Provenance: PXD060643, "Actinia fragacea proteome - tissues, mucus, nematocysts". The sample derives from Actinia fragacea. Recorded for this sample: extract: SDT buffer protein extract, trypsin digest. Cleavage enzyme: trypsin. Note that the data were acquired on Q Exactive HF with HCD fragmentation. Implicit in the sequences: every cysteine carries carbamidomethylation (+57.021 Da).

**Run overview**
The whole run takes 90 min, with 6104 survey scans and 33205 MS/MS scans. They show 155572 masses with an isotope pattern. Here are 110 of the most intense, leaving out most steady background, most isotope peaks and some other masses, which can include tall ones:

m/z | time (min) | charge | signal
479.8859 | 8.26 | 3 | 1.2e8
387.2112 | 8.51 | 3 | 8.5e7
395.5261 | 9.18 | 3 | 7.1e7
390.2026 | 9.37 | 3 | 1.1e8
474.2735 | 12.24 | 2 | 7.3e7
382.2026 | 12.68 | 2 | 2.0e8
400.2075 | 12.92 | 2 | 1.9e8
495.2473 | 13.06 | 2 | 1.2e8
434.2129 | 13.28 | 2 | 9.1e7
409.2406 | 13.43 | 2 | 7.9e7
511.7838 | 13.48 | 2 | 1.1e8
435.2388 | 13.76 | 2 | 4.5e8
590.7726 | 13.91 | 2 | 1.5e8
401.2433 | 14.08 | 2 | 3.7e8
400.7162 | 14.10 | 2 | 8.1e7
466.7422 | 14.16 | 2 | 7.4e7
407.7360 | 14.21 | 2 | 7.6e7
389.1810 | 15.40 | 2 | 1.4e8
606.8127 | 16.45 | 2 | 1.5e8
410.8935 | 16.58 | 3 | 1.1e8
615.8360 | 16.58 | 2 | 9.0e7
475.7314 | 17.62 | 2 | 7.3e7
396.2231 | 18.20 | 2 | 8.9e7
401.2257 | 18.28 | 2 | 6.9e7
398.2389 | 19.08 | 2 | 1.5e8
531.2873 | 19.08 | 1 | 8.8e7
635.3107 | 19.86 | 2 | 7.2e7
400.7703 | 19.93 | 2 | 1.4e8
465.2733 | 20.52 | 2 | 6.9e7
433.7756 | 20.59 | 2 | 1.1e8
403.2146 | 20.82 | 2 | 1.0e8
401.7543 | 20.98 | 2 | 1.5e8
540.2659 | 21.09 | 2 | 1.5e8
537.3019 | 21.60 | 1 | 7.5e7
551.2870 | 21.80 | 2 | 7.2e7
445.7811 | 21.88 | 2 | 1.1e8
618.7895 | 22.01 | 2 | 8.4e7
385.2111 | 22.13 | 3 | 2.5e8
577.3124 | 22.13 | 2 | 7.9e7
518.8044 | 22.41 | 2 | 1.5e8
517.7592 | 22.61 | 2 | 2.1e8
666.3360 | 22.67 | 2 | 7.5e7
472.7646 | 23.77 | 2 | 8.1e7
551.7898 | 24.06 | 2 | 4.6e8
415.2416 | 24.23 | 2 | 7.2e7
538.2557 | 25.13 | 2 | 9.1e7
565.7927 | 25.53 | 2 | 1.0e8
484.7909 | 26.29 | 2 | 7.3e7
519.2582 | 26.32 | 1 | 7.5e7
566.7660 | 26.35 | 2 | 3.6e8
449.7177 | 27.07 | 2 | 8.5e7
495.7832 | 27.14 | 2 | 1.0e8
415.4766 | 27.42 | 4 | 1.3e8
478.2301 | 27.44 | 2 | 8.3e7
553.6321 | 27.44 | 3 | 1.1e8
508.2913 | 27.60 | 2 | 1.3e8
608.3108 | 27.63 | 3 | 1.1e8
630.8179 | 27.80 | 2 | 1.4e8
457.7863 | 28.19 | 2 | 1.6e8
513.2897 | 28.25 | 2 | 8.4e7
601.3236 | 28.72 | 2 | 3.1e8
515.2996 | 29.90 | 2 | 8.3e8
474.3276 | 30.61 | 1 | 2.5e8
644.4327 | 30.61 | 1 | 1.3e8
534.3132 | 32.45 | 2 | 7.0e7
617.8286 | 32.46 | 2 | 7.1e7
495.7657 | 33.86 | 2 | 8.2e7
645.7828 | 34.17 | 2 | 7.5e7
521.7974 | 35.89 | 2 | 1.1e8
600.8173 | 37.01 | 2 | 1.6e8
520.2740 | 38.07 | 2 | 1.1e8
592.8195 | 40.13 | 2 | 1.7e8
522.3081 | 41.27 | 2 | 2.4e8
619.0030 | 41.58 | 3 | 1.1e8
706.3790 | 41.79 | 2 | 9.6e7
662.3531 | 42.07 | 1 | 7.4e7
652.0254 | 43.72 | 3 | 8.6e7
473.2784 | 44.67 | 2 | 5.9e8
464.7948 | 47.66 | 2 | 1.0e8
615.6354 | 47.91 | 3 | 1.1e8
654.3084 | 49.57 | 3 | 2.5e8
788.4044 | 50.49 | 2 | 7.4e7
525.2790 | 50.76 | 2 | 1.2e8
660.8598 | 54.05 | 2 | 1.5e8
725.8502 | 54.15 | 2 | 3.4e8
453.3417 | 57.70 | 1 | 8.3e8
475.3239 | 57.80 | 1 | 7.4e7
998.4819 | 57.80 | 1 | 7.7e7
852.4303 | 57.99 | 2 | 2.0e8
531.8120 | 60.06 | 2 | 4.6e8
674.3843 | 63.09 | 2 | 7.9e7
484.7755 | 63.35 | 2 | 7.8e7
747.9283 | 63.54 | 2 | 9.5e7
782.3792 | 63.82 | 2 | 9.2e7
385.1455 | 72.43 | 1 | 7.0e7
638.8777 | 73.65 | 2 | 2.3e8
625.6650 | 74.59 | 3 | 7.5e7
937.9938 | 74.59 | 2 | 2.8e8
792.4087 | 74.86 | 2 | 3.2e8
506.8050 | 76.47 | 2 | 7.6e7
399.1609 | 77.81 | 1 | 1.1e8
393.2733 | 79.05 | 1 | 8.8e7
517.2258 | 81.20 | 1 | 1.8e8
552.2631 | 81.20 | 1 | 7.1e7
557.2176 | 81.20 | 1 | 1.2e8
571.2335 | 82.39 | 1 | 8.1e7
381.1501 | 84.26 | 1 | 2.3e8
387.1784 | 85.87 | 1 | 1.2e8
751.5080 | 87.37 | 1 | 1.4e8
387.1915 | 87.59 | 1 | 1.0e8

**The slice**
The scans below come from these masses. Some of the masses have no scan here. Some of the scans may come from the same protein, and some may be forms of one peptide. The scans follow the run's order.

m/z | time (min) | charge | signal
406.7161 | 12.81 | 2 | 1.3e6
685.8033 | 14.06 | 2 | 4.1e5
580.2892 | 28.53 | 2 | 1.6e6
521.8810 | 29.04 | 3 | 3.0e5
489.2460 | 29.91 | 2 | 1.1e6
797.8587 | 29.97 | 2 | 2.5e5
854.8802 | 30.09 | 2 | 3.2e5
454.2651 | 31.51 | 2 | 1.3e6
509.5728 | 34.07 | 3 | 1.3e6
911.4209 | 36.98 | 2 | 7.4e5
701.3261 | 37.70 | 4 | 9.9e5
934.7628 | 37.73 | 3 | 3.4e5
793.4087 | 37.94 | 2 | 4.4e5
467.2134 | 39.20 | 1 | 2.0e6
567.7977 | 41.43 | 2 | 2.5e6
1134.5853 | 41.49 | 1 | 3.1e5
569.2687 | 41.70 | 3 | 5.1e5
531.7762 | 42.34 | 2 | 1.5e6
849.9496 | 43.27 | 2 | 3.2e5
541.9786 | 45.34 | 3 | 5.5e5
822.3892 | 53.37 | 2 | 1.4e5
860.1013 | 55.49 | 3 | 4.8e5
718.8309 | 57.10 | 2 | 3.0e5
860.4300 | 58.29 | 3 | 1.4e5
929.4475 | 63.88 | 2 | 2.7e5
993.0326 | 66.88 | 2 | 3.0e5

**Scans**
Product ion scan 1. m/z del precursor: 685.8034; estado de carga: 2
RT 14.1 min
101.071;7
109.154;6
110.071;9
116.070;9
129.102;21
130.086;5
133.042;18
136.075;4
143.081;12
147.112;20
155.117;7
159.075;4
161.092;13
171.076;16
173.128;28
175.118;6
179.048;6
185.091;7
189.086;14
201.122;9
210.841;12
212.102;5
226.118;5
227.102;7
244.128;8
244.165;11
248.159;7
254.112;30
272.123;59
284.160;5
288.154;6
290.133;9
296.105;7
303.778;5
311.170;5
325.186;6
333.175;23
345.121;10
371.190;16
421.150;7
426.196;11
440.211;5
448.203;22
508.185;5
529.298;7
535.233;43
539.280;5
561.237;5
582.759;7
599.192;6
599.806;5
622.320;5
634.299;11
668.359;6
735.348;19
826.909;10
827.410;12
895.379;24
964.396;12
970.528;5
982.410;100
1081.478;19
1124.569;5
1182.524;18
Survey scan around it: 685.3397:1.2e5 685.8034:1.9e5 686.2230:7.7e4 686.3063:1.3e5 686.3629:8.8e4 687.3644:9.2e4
Sequence: STTVSCTVSN[Deamidated]GEK
Assignment confidence: 0.99
Close rivals: -
Labelled peaks: 129.102: y1-H2O, 130.086: y1-NH3, 133.042: imm(C(cam)), 147.112: y1, 161.092: a2, 171.076: b2-H2O, 173.128: int. TV-CO, 189.086: b2, 201.122: int. TV, 272.123: b3-H2O, 288.154: int. TVS, 290.133: b3, 333.175: y3, 371.190: b4-H2O, 448.203: y4, 535.233: y5, 582.759: y11-H2O^2, 634.299: y6, 735.348: y7, 895.379: y8, 964.396: y9-H2O, 982.410: y9, 1081.478: y10, 1182.524: y11

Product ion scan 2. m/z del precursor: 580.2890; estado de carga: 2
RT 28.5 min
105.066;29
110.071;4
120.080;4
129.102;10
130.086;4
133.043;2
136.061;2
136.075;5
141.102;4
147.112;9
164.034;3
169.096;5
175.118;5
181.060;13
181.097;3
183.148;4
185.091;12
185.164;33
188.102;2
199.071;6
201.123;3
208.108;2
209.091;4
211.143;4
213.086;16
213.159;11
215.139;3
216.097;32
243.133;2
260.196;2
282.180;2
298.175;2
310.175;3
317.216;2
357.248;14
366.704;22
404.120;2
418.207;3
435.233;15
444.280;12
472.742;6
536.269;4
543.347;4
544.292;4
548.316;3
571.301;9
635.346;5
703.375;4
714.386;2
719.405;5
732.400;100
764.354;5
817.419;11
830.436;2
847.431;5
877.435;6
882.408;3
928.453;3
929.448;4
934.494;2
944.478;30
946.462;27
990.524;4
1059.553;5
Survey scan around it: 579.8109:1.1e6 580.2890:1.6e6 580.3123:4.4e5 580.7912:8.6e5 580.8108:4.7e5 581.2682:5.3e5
Sequence: SQPDPSIPYR
Assignment confidence: 0.99
Close rivals: -
Labelled peaks: 136.075: imm(Y), 175.118: y1, 183.148: int. IP-CO, 185.091: int. PS, 188.102: a2, 199.071: b2-NH3, 201.123: int. SI, 211.143: int. IP, 213.086: int. PD, 216.097: b2, 298.175: int. PSI, 366.704: y6^2, 418.207: y3-NH3, 435.233: y3, 472.742: y8^2, 548.316: y4, 635.346: y5, 714.386: y6-H2O, 732.400: y6, 847.431: y7, 944.478: y8

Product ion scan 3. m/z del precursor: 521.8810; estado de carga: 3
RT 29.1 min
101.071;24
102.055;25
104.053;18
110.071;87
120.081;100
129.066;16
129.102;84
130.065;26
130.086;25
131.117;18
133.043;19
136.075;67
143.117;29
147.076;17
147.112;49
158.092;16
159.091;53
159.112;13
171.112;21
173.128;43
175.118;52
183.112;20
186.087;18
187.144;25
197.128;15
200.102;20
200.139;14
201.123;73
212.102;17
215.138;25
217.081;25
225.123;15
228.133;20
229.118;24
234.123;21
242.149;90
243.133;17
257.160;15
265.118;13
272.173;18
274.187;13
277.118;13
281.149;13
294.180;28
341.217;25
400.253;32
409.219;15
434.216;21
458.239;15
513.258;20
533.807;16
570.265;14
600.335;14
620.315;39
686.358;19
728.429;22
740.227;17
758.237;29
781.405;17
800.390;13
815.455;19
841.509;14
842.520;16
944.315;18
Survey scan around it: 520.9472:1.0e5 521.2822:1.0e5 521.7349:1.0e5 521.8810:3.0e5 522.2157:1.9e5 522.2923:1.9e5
Sequence: DECHSEWVSCVR
Assignment confidence: 0.85
Close rivals: anything else (prob. 0.15)
Labelled peaks: 102.055: imm(E), 110.071: imm(H), 133.043: imm(C(cam)), 158.092: y1-NH3, 159.091: imm(W), 175.118: y1, 217.081: a2, 257.160: y2-NH3, 274.187: y2, 434.216: y3, 620.315: y5, 740.227: b6-H2O, 758.237: b6, 944.315: b7

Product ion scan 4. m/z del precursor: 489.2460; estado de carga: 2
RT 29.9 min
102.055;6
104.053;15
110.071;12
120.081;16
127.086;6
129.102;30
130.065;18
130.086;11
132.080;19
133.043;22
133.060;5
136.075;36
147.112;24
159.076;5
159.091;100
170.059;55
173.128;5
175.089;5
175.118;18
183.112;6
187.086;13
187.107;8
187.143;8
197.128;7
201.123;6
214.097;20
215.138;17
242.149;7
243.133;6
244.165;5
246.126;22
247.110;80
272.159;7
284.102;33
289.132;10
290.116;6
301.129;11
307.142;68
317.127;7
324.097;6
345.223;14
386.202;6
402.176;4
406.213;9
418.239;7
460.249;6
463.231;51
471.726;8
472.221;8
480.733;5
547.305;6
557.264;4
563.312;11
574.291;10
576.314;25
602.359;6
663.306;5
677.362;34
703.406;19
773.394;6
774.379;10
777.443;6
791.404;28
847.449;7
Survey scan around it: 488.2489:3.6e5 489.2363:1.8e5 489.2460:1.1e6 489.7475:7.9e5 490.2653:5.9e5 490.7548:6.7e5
Sequence: WNTLGVCK
Assignment confidence: 0.99
Close rivals: -
Labelled peaks: 129.102: y1-H2O, 130.086: y1-NH3, 133.043: imm(C(cam)), 147.112: y1, 159.091: imm(W), 187.143: int. TL-CO, 197.128: int. TL-H2O, 215.138: int. TL, 272.159: int. TLG, 284.102: b2-NH3, 289.132: y2-H2O, 290.116: y2-NH3, 301.129: b2, 307.142: y2, 317.127: int. GVC, 386.202: int. NTLG, 402.176: b3, 406.213: y3, 463.231: y4, 480.733: parent-NH3^2, 576.314: y5, 677.362: y6, 773.394: y7-H2O, 774.379: y7-NH3, 791.404: y7

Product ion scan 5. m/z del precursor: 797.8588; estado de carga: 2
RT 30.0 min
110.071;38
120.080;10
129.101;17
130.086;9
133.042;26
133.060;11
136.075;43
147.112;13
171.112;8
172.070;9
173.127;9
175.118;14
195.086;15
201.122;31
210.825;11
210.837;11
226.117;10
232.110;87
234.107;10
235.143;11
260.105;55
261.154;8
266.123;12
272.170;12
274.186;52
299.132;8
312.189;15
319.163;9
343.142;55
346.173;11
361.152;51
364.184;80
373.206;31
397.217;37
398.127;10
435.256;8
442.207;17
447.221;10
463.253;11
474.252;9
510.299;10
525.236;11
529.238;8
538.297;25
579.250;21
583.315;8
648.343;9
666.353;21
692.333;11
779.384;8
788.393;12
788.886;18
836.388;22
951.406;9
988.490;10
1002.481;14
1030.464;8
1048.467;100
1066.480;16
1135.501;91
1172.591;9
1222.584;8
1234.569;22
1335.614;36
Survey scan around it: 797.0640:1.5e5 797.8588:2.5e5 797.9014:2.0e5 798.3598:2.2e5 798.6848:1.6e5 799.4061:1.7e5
Sequence: CVTVSPDGSLCASGGK
Assignment confidence: 0.99
Close rivals: -
Labelled peaks: 129.101: y1-H2O, 130.086: y1-NH3, 133.042: a1, 147.112: y1, 173.127: int. VT-CO, 201.122: int. VT, 232.110: a2, 260.105: b2, 261.154: y3, 343.142: b3-H2O, 361.152: b3, 442.207: b4-H2O, 529.238: b5-H2O, 579.250: y6, 692.333: y7, 836.388: y9, 951.406: y10, 1030.464: y11-H2O, 1048.467: y11, 1135.501: y12, 1234.569: y13, 1335.614: y14

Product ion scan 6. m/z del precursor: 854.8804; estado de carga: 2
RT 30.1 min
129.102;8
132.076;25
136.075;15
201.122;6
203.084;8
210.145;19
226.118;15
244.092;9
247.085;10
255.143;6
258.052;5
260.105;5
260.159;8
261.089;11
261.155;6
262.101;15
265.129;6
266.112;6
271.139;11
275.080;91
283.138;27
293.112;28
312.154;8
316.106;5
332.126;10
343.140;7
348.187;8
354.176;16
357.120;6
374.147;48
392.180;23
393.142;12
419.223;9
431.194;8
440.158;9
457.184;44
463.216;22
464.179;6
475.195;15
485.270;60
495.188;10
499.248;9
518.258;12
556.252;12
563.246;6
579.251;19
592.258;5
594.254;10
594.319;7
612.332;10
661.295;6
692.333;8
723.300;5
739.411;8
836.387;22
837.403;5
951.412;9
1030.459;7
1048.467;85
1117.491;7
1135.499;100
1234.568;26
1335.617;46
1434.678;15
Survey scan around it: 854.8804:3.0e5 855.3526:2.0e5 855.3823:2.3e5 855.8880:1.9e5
Compared with scan 5, this peptide measures about 114.04 Da heavier. Shared peaks include scan 5's y6, y7, y9, y10, y11, y12, y13 and y14. Shifted by that mass: that scan's b2 to 374.147 (b3 here), b3 to 475.195 (b4 here).
Sequence: NCVTVSPDGSLCASGGK
Assignment confidence: 0.99
Close rivals: -
Labelled peaks: 129.102: y1-H2O, 201.122: int. VT, 247.085: a2, 258.052: b2-NH3, 260.105: int. CV, 261.155: y3, 275.080: b2, 348.187: y4, 357.120: b3-NH3, 374.147: b3, 419.223: y5, 457.184: b4-H2O, 475.195: b4, 556.252: b5-H2O, 579.251: y6, 661.295: b6, 692.333: y7, 836.387: y9, 951.412: y10, 1030.459: y11-H2O, 1048.467: y11, 1117.491: y12-H2O, 1135.499: y12, 1234.568: y13, 1335.617: y14, 1434.678: y15

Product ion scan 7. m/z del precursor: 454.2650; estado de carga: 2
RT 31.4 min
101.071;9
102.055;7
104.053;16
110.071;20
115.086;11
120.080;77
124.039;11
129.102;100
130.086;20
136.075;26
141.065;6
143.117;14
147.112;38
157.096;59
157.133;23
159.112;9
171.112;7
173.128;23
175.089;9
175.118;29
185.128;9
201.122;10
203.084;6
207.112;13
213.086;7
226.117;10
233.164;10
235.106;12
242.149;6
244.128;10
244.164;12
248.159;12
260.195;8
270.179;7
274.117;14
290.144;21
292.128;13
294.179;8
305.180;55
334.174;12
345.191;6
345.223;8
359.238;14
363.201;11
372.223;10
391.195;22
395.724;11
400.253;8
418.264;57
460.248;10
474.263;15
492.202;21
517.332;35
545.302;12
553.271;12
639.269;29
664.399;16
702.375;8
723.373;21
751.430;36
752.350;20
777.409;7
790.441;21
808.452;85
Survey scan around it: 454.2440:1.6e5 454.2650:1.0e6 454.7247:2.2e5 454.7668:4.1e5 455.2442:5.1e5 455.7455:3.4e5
Sequence: VGSFVIGTK
Assignment confidence: 0.99
Close rivals: -
Labelled peaks: 120.080: imm(F), 129.102: a2, 130.086: y1-NH3, 143.117: int. IG-CO, 147.112: y1, 157.096: b2, 171.112: int. IG, 201.122: y4-NH3^2, 207.112: int. SF-CO, 226.117: b3-H2O, 235.106: int. SF, 244.128: b3, 248.159: y2, 270.179: int. VIG, 274.117: int. GSF-H2O, 292.128: int. GSF, 305.180: y3, 334.174: int. SFV, 363.201: a4, 391.195: b4, 395.724: y8-H2O^2, 400.253: y4-H2O, 418.264: y4, 517.332: y5, 664.399: y6, 751.430: y7, 790.441: y8-H2O, 808.452: y8

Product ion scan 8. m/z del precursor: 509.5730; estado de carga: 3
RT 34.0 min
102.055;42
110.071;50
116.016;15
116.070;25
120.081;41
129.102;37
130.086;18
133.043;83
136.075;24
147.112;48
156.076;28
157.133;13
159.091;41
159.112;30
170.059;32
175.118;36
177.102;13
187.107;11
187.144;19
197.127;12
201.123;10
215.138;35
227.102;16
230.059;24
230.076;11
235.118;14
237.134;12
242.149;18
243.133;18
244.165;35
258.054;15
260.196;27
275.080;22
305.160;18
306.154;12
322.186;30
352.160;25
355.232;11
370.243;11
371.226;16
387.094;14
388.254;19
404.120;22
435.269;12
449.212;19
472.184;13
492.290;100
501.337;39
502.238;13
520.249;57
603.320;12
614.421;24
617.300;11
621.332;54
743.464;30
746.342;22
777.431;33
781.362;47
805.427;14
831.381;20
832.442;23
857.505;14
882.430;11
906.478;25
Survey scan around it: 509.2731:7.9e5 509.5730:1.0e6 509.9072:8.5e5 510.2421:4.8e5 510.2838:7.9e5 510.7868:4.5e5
Sequence: APHVDPECEGIFR
Assignment confidence: 0.99
Close rivals: -
Labelled peaks: 102.055: imm(E), 110.071: imm(H), 120.081: imm(F), 133.043: imm(C(cam)), 175.118: y1, 305.160: y2-NH3, 306.154: b3, 322.186: y2, 352.160: int. HVD, 435.269: y3, 449.212: int. PHVD, 492.290: y4, 502.238: b5-H2O, 520.249: b5, 603.320: y5-H2O, 617.300: b6, 621.332: y5, 746.342: b7, 781.362: y6

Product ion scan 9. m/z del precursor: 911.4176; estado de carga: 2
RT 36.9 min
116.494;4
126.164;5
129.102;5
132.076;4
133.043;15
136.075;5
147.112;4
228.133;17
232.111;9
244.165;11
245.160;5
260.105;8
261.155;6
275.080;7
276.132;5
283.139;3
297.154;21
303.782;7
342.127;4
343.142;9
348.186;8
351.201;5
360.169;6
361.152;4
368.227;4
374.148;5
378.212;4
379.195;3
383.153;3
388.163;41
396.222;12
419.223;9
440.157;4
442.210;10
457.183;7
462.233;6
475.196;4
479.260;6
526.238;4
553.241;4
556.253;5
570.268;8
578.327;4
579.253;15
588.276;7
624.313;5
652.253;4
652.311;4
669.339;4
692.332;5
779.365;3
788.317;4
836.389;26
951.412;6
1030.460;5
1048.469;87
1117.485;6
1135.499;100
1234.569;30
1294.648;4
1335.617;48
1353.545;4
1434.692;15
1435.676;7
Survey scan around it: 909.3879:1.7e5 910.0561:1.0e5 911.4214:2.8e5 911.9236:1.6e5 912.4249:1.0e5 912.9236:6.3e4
Relative to scan 6, the neutral mass is about 113.07 Da heavier. Recurring here: scan 6's y7, y9, y10, y11, y12, y13, y14 and y15. Shifted by that mass: that scan's b2 to 388.163 (b3 here), b4 to 588.276 (b5 here).
Sequence: LNCVTVSPDGSLCASGGK
Assignment confidence: 0.90
Close rivals: -
Labelled peaks: 129.102: y1-H2O, 133.043: imm(C(cam)), 147.112: y1, 228.133: b2, 232.111: int. CV-CO, 260.105: int. CV, 261.155: y3, 275.080: int. NC, 343.142: int. CVT-H2O, 348.186: y4, 360.169: a3, 361.152: int. CVT, 374.148: int. NCV, 388.163: b3, 419.223: y5, 475.196: int. NCVT, 570.268: b5-H2O, 579.253: y6, 588.276: b5, 669.339: b6-H2O, 692.332: y7, 779.365: y8, 836.389: y9, 951.412: y10, 1030.460: y11-H2O, 1048.469: y11, 1117.485: y12-H2O, 1135.499: y12, 1234.569: y13, 1335.617: y14, 1434.692: y15

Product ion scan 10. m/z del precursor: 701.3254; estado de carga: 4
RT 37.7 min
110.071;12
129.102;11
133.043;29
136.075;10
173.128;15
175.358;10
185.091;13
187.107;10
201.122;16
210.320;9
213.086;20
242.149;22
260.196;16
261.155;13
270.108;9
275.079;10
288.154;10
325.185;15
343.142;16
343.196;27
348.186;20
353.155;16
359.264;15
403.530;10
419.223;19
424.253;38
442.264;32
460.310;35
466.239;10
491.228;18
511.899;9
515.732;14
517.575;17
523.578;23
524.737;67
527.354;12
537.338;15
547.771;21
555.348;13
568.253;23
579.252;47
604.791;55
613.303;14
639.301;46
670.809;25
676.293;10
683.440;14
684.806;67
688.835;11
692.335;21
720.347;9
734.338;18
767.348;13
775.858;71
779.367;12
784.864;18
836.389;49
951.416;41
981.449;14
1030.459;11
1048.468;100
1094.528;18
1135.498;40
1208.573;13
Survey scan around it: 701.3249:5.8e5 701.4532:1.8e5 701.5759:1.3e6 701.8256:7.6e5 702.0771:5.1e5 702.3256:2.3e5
Relative to scan 9, this peptide measures about 980.45 Da heavier. Recurring here: scan 9's y5, y6, y7, y8, y9, y10, y11 and y12. Moved by the same mass: that scan's b2 to 1208.573 (b11 here).
Sequence: TNHIGHTGYLNCVTVSPDGSLCASGGK
Assignment confidence: 0.99
Close rivals: -
Labelled peaks: 110.071: imm(H), 129.102: y1-H2O, 133.043: imm(C(cam)), 136.075: imm(Y), 173.128: int. VT-CO, 185.091: int. SP, 187.107: y2-NH3, 201.122: int. VT, 213.086: int. PD, 261.155: y3, 270.108: int. PDG, 275.079: int. NC, 288.154: int. TVS, 348.186: y4, 353.155: b3, 403.530: b11^3, 419.223: y5, 466.239: b4, 491.228: b9^2, 515.732: y11-H2O^2, 523.578: b14^3, 524.737: y11^2, 547.771: b10^2, 568.253: y12^2, 579.252: y6, 604.791: b11^2, 676.293: b12-NH3^2, 684.806: b12^2, 692.335: y7, 734.338: b13^2, 775.858: b14-H2O^2, 779.367: y8, 784.864: b14^2, 836.389: y9, 951.416: y10, 981.449: b9, 1030.459: y11-H2O, 1048.468: y11, 1094.528: b10, 1135.498: y12, 1208.573: b11

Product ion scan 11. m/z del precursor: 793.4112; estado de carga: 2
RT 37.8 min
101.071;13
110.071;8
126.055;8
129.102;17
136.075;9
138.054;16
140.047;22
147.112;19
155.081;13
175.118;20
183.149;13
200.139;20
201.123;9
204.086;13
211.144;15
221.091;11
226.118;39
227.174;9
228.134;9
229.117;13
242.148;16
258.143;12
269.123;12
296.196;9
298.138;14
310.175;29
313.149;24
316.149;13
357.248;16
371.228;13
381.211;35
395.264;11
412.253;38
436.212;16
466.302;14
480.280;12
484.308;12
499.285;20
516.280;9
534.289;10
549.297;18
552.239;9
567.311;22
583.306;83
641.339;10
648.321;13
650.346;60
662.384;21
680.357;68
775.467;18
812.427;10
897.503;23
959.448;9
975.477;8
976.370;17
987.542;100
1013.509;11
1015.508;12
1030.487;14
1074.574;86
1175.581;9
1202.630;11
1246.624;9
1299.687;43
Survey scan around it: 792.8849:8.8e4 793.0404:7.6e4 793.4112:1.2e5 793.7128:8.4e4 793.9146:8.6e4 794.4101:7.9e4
Sequence: ATNPQSPDIILSSSR
Assignment confidence: 0.99
Close rivals: -
Labelled peaks: 101.071: imm(Q), 155.081: b2-H2O, 175.118: y1, 269.123: b3-H2O, 313.149: int. TNP, 436.212: y4, 549.297: y5, 641.339: y12-H2O^2, 650.346: y12^2, 662.384: y6, 775.467: y7, 987.542: y9, 1074.574: y10, 1202.630: y11, 1299.687: y12

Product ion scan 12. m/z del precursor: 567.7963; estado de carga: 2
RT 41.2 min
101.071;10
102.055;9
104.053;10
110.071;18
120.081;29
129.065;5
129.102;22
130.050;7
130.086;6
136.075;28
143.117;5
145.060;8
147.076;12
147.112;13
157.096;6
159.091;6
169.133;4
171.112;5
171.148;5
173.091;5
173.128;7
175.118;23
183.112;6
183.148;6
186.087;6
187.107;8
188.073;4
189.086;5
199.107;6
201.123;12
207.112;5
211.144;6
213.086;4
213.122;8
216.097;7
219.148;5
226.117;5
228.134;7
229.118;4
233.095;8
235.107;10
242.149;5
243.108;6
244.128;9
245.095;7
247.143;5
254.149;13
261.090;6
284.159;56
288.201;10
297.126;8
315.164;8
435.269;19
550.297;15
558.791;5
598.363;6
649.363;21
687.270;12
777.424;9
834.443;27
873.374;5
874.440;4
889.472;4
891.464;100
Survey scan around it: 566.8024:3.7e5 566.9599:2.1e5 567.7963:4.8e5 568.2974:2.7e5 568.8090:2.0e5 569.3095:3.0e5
Sequence: SGVGGQVDFLR
Assignment confidence: 0.99
Close rivals: -
Labelled peaks: 101.071: imm(Q), 120.081: imm(F), 145.060: b2, 175.118: y1, 226.117: b3-H2O, 243.108: int. GGQ, 244.128: b3, 288.201: y2, 435.269: y3, 550.297: y4, 558.791: parent-H2O^2, 649.363: y5, 777.424: y6, 834.443: y7, 874.440: y8-NH3, 891.464: y8

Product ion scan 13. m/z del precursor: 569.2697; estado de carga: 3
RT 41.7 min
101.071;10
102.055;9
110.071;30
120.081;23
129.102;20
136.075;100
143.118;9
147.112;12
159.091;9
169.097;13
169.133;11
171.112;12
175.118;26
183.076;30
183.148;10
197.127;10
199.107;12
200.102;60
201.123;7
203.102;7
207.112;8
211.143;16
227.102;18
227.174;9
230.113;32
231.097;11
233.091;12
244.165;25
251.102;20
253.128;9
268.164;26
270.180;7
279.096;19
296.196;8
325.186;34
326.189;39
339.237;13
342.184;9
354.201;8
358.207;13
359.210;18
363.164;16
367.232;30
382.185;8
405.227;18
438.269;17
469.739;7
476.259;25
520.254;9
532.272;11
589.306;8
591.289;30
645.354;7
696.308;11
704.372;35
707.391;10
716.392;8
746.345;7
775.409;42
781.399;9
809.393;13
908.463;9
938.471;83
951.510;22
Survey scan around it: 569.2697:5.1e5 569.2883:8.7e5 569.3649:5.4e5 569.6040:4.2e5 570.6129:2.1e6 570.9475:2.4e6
Sequence: YDYSPEPFHPLQGR
Assignment confidence: 0.60
Close rivals: anything else (prob. 0.40)
Labelled peaks: 101.071: imm(Q), 102.055: imm(E), 110.071: imm(H), 120.081: imm(F), 136.075: imm(Y), 175.118: y1, 251.102: a2, 279.096: b2, 354.201: y6^2, 382.185: int. PFH, 476.259: y8^2, 532.272: y9-NH3^2, 589.306: y10^2, 707.391: y6, 951.510: y8

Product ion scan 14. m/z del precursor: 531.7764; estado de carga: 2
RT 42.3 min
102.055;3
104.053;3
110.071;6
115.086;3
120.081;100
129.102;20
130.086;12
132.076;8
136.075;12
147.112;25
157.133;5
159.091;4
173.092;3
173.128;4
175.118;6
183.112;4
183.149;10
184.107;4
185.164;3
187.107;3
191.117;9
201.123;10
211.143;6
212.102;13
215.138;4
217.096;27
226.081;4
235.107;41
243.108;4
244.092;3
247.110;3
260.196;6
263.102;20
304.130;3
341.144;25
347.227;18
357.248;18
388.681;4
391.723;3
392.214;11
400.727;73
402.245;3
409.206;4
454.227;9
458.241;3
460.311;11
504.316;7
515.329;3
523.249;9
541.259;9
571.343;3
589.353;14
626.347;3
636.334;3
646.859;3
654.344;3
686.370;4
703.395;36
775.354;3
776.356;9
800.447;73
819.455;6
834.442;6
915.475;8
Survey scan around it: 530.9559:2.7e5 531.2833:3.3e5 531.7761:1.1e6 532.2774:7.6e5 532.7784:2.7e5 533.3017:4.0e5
Sequence: FDPNEISLK
Assignment confidence: 0.99
Close rivals: -
Labelled peaks: 102.055: imm(E), 120.081: imm(F), 129.102: y1-H2O, 130.086: y1-NH3, 147.112: y1, 173.128: int. IS-CO, 183.112: int. IS-H2O, 184.107: int. PN-CO, 201.123: int. IS, 212.102: int. PN, 226.081: int. NE-H2O, 235.107: a2, 244.092: int. NE, 260.196: y2, 263.102: b2, 341.144: int. PNE, 347.227: y3, 391.723: y7-H2O^2, 392.214: y7-NH3^2, 400.727: y7^2, 454.227: int. PNEI, 458.241: y8^2, 460.311: y4, 541.259: int. PNEIS, 571.343: y5-H2O, 589.353: y5, 654.344: int. PNEISL, 686.370: y6-NH3, 703.395: y6, 800.447: y7, 915.475: y8

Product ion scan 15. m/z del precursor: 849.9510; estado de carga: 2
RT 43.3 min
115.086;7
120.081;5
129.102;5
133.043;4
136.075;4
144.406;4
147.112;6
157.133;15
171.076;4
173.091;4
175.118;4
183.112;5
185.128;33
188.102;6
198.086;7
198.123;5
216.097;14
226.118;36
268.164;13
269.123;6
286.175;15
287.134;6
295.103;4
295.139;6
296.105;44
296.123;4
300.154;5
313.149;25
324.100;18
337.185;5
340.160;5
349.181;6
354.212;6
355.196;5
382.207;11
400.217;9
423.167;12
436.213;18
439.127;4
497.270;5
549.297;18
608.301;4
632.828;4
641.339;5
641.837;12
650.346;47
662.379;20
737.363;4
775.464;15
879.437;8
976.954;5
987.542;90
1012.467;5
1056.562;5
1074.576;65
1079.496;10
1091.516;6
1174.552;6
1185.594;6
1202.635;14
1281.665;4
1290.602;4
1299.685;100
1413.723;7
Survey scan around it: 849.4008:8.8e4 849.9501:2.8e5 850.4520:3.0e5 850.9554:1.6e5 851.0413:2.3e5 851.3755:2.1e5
Against scan 11, the neutral mass is about 113.08 Da heavier. Recurring here: scan 11's y5, y6, y7, y9, y10, y11, y12 and y12^2.
Sequence: IATNPQSPDIILSSSR
Assignment confidence: 0.99
Close rivals: -
Labelled peaks: 157.133: a2, 173.091: int. AT, 175.118: y1, 185.128: b2, 188.102: int. TN-CO, 198.086: int. TN-H2O, 198.123: int. PQ-CO, 216.097: int. TN, 226.118: int. PQ, 268.164: b3-H2O, 269.123: int. ATN-H2O, 286.175: b3, 287.134: int. ATN, 295.139: int. TNP-H2O, 313.149: int. TNP, 340.160: int. NPQ, 349.181: y3, 382.207: b4-H2O, 400.217: b4, 436.213: y4, 497.270: b5, 549.297: y5, 608.301: b6-NH3, 641.339: y12-H2O^2, 641.837: y12-NH3^2, 650.346: y12^2, 662.379: y6, 775.464: y7, 987.542: y9, 1056.562: y10-H2O, 1074.576: y10, 1202.635: y11, 1281.665: y12-H2O, 1299.685: y12, 1413.723: y13

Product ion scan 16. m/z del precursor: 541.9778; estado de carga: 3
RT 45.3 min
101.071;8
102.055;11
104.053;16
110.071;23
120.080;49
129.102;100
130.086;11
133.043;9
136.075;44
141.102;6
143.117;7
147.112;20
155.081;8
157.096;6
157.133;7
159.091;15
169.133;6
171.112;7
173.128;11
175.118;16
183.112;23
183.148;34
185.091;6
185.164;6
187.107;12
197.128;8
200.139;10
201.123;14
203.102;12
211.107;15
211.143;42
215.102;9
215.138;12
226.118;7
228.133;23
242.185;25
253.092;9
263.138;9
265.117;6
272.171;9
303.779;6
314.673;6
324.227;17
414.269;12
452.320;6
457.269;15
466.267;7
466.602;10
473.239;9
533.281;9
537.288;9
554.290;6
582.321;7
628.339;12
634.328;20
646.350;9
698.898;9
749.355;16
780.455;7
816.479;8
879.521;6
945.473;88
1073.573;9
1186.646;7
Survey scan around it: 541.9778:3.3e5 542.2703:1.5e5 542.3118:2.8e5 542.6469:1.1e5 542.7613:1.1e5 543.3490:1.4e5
Sequence: LNPILKPVDTFNPR
Assignment confidence: 0.99
Close rivals: -
Labelled peaks: 120.080: imm(F), 175.118: y1, 200.139: a2, 211.107: b2-NH3, 228.133: b2, 272.171: y2, 324.227: int. PIL, 452.320: int. PILK, 466.267: y12^3, 466.602: y12^3 M+1, 473.239: y8^2, 533.281: y4, 537.288: y9^2, 634.328: y5, 698.898: y12^2, 749.355: y6, 945.473: y8, 1073.573: y9, 1186.646: y10

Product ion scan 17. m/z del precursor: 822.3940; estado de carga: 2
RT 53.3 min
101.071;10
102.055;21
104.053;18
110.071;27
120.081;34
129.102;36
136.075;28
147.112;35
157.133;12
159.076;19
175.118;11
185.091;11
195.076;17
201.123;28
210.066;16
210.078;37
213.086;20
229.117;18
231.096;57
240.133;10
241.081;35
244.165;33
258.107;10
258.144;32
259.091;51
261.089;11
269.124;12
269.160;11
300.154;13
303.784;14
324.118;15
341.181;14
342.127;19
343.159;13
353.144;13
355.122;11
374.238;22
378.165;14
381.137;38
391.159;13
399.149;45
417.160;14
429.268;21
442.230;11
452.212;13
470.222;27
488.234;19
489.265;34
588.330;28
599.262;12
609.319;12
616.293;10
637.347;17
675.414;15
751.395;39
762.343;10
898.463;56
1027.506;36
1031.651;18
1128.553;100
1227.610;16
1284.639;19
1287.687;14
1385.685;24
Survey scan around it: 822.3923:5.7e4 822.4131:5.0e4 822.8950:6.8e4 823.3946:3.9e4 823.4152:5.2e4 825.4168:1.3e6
Sequence: EETGVTEFYVDNLK
Assignment confidence: 0.99
Close rivals: -
Labelled peaks: 102.055: a1, 120.081: imm(F), 129.102: y1-H2O, 136.075: imm(Y), 147.112: y1, 159.076: int. TG, 201.123: int. VT, 231.096: a2, 240.133: int. TGV-H2O, 241.081: b2-H2O, 258.144: int. TGV, 259.091: b2, 342.127: b3-H2O, 343.159: int. DNL, 374.238: y3, 378.165: int. TEF, 399.149: b4-H2O, 417.160: b4, 442.230: int. VDNL, 489.265: y4, 588.330: y5, 599.262: b6-H2O, 751.395: y6, 898.463: y7, 1027.506: y8, 1128.553: y9, 1227.610: y10, 1284.639: y11, 1385.685: y12

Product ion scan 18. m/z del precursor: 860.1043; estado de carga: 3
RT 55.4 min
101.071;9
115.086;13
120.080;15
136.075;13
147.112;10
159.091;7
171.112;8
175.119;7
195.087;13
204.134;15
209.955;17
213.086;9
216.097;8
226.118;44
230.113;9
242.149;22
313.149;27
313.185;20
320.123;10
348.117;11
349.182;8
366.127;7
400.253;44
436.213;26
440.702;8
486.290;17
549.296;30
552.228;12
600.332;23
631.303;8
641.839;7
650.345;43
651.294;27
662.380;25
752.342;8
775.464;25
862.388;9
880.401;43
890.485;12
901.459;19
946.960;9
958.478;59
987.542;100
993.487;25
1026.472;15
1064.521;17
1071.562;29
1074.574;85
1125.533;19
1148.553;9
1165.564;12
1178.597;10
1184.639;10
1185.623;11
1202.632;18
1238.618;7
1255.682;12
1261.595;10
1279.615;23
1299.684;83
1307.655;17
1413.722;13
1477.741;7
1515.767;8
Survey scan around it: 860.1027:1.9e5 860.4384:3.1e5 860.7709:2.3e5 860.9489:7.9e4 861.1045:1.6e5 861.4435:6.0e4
Against scan 15, this peptide measures about 879.40 Da heavier. The peaks in common include that scan's y6, y7, y9, y10, y11, y12, y12^2 and y13. Shifted by that mass: scan 15's b2 to 1064.521 (b10 here), b3 to 1165.564 (b11 here), b4 to 1279.615 (b12 here).
Sequence: GHNGWVTQIATNPQSPDIILSSSR
Assignment confidence: 0.99
Close rivals: -
Labelled peaks: 101.071: imm(Q), 159.091: imm(W), 175.119: y1, 195.087: b2, 213.086: int. PD, 216.097: int. TN, 226.118: int. PQ, 230.113: int. TQ, 242.149: int. QI, 313.149: int. TNP, 313.185: int. QIA, 349.182: y3, 436.213: y4, 440.702: b8^2, 549.296: y5, 552.228: b5, 631.303: b12-H2O^2, 650.345: y12^2, 651.294: b6, 662.380: y6, 752.342: b7, 775.464: y7, 862.388: b8-H2O, 880.401: b8, 890.485: y8, 987.542: y9, 993.487: b9, 1064.521: b10, 1074.574: y10, 1165.564: b11, 1202.632: y11, 1261.595: b12-H2O, 1279.615: b12, 1299.684: y12, 1413.722: y13

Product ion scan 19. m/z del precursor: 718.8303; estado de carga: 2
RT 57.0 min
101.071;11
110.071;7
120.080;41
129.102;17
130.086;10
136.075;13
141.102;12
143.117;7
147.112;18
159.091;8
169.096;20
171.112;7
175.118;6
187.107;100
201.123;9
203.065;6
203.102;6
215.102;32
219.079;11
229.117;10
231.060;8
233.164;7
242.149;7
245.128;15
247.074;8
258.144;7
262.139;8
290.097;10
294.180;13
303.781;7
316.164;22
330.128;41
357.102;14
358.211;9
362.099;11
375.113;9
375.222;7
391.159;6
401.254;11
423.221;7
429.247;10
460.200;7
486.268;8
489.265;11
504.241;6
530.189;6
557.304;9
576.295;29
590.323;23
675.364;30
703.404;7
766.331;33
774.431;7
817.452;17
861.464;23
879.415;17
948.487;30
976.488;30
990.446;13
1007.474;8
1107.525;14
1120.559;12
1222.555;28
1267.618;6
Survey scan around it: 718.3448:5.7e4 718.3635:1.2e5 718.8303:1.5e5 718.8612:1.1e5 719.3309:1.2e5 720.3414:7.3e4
Sequence: DVDMDSVVSNLDK
Assignment confidence: 0.99
Close rivals: -
Labelled peaks: 129.102: y1-H2O, 130.086: y1-NH3, 147.112: y1, 187.107: a2, 201.123: int. LD-CO, 203.065: int. DS, 215.102: b2, 219.079: int. DM-CO, 229.117: int. LD, 247.074: int. DM, 262.139: y2, 330.128: b3, 362.099: int. DMD, 375.222: y3, 489.265: y4, 576.295: y5, 675.364: y6, 774.431: y7, 861.464: y8, 976.488: y9, 1107.525: y10, 1222.555: y11

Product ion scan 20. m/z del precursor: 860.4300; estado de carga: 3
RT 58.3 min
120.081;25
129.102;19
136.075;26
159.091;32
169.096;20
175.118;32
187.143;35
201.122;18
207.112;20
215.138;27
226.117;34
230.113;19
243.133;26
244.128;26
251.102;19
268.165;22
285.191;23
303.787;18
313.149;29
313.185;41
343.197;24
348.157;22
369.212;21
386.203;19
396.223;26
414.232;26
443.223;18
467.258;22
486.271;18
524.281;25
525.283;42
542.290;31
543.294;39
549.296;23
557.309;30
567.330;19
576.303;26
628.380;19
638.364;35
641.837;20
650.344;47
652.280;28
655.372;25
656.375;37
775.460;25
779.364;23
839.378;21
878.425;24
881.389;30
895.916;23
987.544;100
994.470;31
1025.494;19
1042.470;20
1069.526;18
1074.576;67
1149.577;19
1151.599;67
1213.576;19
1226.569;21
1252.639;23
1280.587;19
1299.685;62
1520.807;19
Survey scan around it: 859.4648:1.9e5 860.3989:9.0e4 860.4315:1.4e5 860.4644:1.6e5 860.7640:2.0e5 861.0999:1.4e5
Against scan 18, this peptide measures about 0.98 Da heavier. Shared peaks include scan 18's y1, y5, y7, y9, y10, y12 and y12^2. Moved by the same mass: that scan's b6 to 652.280, b8 to 881.389, b9 to 994.470, b12 to 1280.587.
Sequence: GHN[Deamidated]GWVTQIATNPQSPDIILSSSR
Assignment confidence: 0.80
Close rivals: anything else (prob. 0.20)
Labelled peaks: 159.091: imm(W), 175.118: y1, 313.149: int. TNP, 313.185: int. QIA, 343.197: int. TQI, 414.232: int. TQIA, 549.296: y5, 641.837: y12-NH3^2, 650.344: y12^2, 652.280: b6, 775.460: y7, 881.389: b8, 987.544: y9, 994.470: b9, 1074.576: y10, 1280.587: b12, 1299.685: y12

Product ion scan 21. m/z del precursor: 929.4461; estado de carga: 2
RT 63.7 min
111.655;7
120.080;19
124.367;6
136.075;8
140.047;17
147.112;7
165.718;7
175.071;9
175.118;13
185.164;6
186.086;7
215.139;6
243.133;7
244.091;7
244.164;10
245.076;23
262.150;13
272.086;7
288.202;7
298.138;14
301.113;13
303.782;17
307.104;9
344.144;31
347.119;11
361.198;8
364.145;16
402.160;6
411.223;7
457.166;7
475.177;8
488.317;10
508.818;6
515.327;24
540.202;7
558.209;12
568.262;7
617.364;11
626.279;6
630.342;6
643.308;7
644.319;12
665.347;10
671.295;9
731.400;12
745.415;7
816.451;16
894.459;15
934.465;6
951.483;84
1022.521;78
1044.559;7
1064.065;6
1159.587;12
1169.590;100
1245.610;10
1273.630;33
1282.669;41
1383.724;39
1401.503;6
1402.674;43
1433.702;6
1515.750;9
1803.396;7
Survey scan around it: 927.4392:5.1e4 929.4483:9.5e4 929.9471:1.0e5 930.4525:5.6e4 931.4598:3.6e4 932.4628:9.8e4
Sequence: SSDGQTLFAGYTDNLIR
Assignment confidence: 0.99
Close rivals: -
Labelled peaks: 120.080: imm(F), 136.075: imm(Y), 175.071: b2, 175.118: y1, 186.086: int. GQ, 215.139: int. TL, 272.086: b3-H2O, 288.202: y2, 301.113: int. DGQ, 347.119: b4, 402.160: int. DGQT, 457.166: b5-H2O, 475.177: b5, 515.327: y4, 558.209: b6-H2O, 671.295: b7-H2O, 731.400: y6, 894.459: y7, 934.465: y8-NH3, 951.483: y8, 1022.521: y9, 1169.590: y10, 1282.669: y11, 1383.724: y12

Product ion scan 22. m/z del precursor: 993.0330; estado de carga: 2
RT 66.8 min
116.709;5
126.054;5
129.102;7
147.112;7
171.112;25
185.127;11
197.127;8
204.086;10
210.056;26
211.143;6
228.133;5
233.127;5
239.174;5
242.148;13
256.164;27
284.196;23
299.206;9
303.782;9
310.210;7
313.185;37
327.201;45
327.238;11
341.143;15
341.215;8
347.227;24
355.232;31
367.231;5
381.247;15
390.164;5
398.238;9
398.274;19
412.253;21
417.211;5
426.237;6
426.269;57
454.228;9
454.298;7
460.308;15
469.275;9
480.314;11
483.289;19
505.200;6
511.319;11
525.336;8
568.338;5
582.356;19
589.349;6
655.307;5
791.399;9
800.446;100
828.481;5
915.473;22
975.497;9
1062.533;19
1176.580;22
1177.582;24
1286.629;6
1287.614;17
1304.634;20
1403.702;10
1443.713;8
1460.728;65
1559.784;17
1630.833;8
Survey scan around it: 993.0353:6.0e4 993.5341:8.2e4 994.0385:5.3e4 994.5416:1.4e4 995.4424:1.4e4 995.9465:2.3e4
Compared with scan 14, this peptide measures about 922.51 Da heavier. The peaks in common include that scan's y1, y3, y4, y5, y7 and y8.
Sequence: VALAAVGVQNFDPNEISLK
Assignment confidence: 0.99
Close rivals: -
Labelled peaks: 129.102: y1-H2O, 147.112: y1, 171.112: b2, 185.127: int. AL, 228.133: int. VQ, 242.148: int. AAV, 256.164: int. ALA, 284.196: b3, 327.201: int. ALAA, 327.238: a4, 341.143: int. PNE, 347.227: y3, 355.232: b4, 398.274: a5, 426.269: b5, 454.228: int. PNEI, 460.308: y4, 505.200: int. QNFD, 525.336: b6, 582.356: b7, 589.349: y5, 800.446: y7, 915.473: y8, 1062.533: y9, 1176.580: y10, 1177.582: y10 M+1, 1286.629: y11-H2O, 1287.614: y11-NH3, 1304.634: y11, 1403.702: y12, 1443.713: y13-NH3, 1460.728: y13, 1559.784: y14, 1630.833: y15

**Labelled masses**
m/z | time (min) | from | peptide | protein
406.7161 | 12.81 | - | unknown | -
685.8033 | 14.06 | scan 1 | STTVSCTVSN[Deamidated]GEK | Hemicentin-2-like (A0A6P8IN86)
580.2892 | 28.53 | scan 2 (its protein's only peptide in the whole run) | SQPDPSIPYR | Uncharacterized protein LOC116294805 (A0A6P8HS82) (rests on one peptide)
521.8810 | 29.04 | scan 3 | DECHSEWVSCVR | Small ribosomal subunit protein RACK1 (A0A6P8HXZ7)
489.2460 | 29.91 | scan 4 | WNTLGVCK | Small ribosomal subunit protein RACK1 (A0A6P8HXZ7)
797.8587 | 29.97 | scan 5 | CVTVSPDGSLCASGGK | Small ribosomal subunit protein RACK1 (A0A6P8HXZ7)
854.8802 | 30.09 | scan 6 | NCVTVSPDGSLCASGGK | Small ribosomal subunit protein RACK1 (A0A6P8HXZ7)
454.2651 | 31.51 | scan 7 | VGSFVIGTK | Uncharacterized protein LOC116288363 (A0A6P8H3P5)
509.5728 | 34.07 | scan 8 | APHVDPECEGIFR | Uncharacterized protein LOC116288363 (A0A6P8H3P5)
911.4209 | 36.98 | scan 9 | LNCVTVSPDGSLCASGGK | Small ribosomal subunit protein RACK1 (A0A6P8HXZ7)
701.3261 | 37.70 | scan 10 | TNHIGHTGYLNCVTVSPDGSLCASGGK | Small ribosomal subunit protein RACK1 (A0A6P8HXZ7)
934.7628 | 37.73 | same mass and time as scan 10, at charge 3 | TNHIGHTGYLNCVTVSPDGSLCASGGK | Small ribosomal subunit protein RACK1 (A0A6P8HXZ7)
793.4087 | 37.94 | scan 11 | ATNPQSPDIILSSSR | Small ribosomal subunit protein RACK1 (A0A6P8HXZ7)
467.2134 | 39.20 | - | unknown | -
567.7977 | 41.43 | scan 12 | SGVGGQVDFLR | Uncharacterized protein LOC116288363 (A0A6P8H3P5)
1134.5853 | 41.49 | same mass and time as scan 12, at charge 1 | SGVGGQVDFLR | Uncharacterized protein LOC116288363 (A0A6P8H3P5)
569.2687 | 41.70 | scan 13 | YDYSPEPFHPLQGR (uncertain) | Uncharacterized protein LOC116288363 (A0A6P8H3P5), if the peptide is right
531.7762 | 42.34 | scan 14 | FDPNEISLK | Protein lethal(2)essential for life-like (A0A6P8I5Z7)
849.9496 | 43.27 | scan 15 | IATNPQSPDIILSSSR | Small ribosomal subunit protein RACK1 (A0A6P8HXZ7)
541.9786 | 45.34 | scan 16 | LNPILKPVDTFNPR | Hemicentin-2-like (A0A6P8IN86)
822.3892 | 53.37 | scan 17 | EETGVTEFYVDNLK | Hemicentin-2-like (A0A6P8IN86)
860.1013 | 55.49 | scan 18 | GHNGWVTQIATNPQSPDIILSSSR | Small ribosomal subunit protein RACK1 (A0A6P8HXZ7)
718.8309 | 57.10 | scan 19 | DVDMDSVVSNLDK | Protein lethal(2)essential for life-like (A0A6P8I5Z7)
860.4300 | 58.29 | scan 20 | GHN[Deamidated]GWVTQIATNPQSPDIILSSSR (uncertain) | Small ribosomal subunit protein RACK1 (A0A6P8HXZ7), if the peptide is right
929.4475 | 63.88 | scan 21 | SSDGQTLFAGYTDNLIR | Small ribosomal subunit protein RACK1 (A0A6P8HXZ7)
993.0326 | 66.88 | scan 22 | VALAAVGVQNFDPNEISLK | Protein lethal(2)essential for life-like (A0A6P8I5Z7)

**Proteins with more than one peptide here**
- Scans 1, 16 and 17: 3 peptides of Hemicentin-2-like (LOC116303020, A0A6P8IN86, Actinia tenebrosa). These scans cover residues 38-50, 241-254 and 629-642 of its 702 residues.
- Scans 3, 4, 5, 6, 9, 10, 11, 15, 18 and 21: 10 peptides of Small ribosomal subunit protein RACK1 (LOC116294139, A0A6P8HXZ7, Actinia tenebrosa). These scans cover residues 13-36, 132-139, 144-155, 186-212 and 292-308 of its 315 residues. Scan 20 may belong here too.
- Scans 7, 8 and 12: 3 peptides of Uncharacterized protein LOC116288363 (LOC116288363, A0A6P8H3P5, Actinia tenebrosa). These scans cover residues 113-125, 316-324 and 382-392 of its 487 residues. Scan 13 may belong here too.
- Scans 14, 19 and 22: 3 peptides of Protein lethal(2)essential for life-like (LOC116299494, A0A6P8I5Z7, Actinia tenebrosa). These scans cover residues 35-53 and 180-192 of its 220 residues.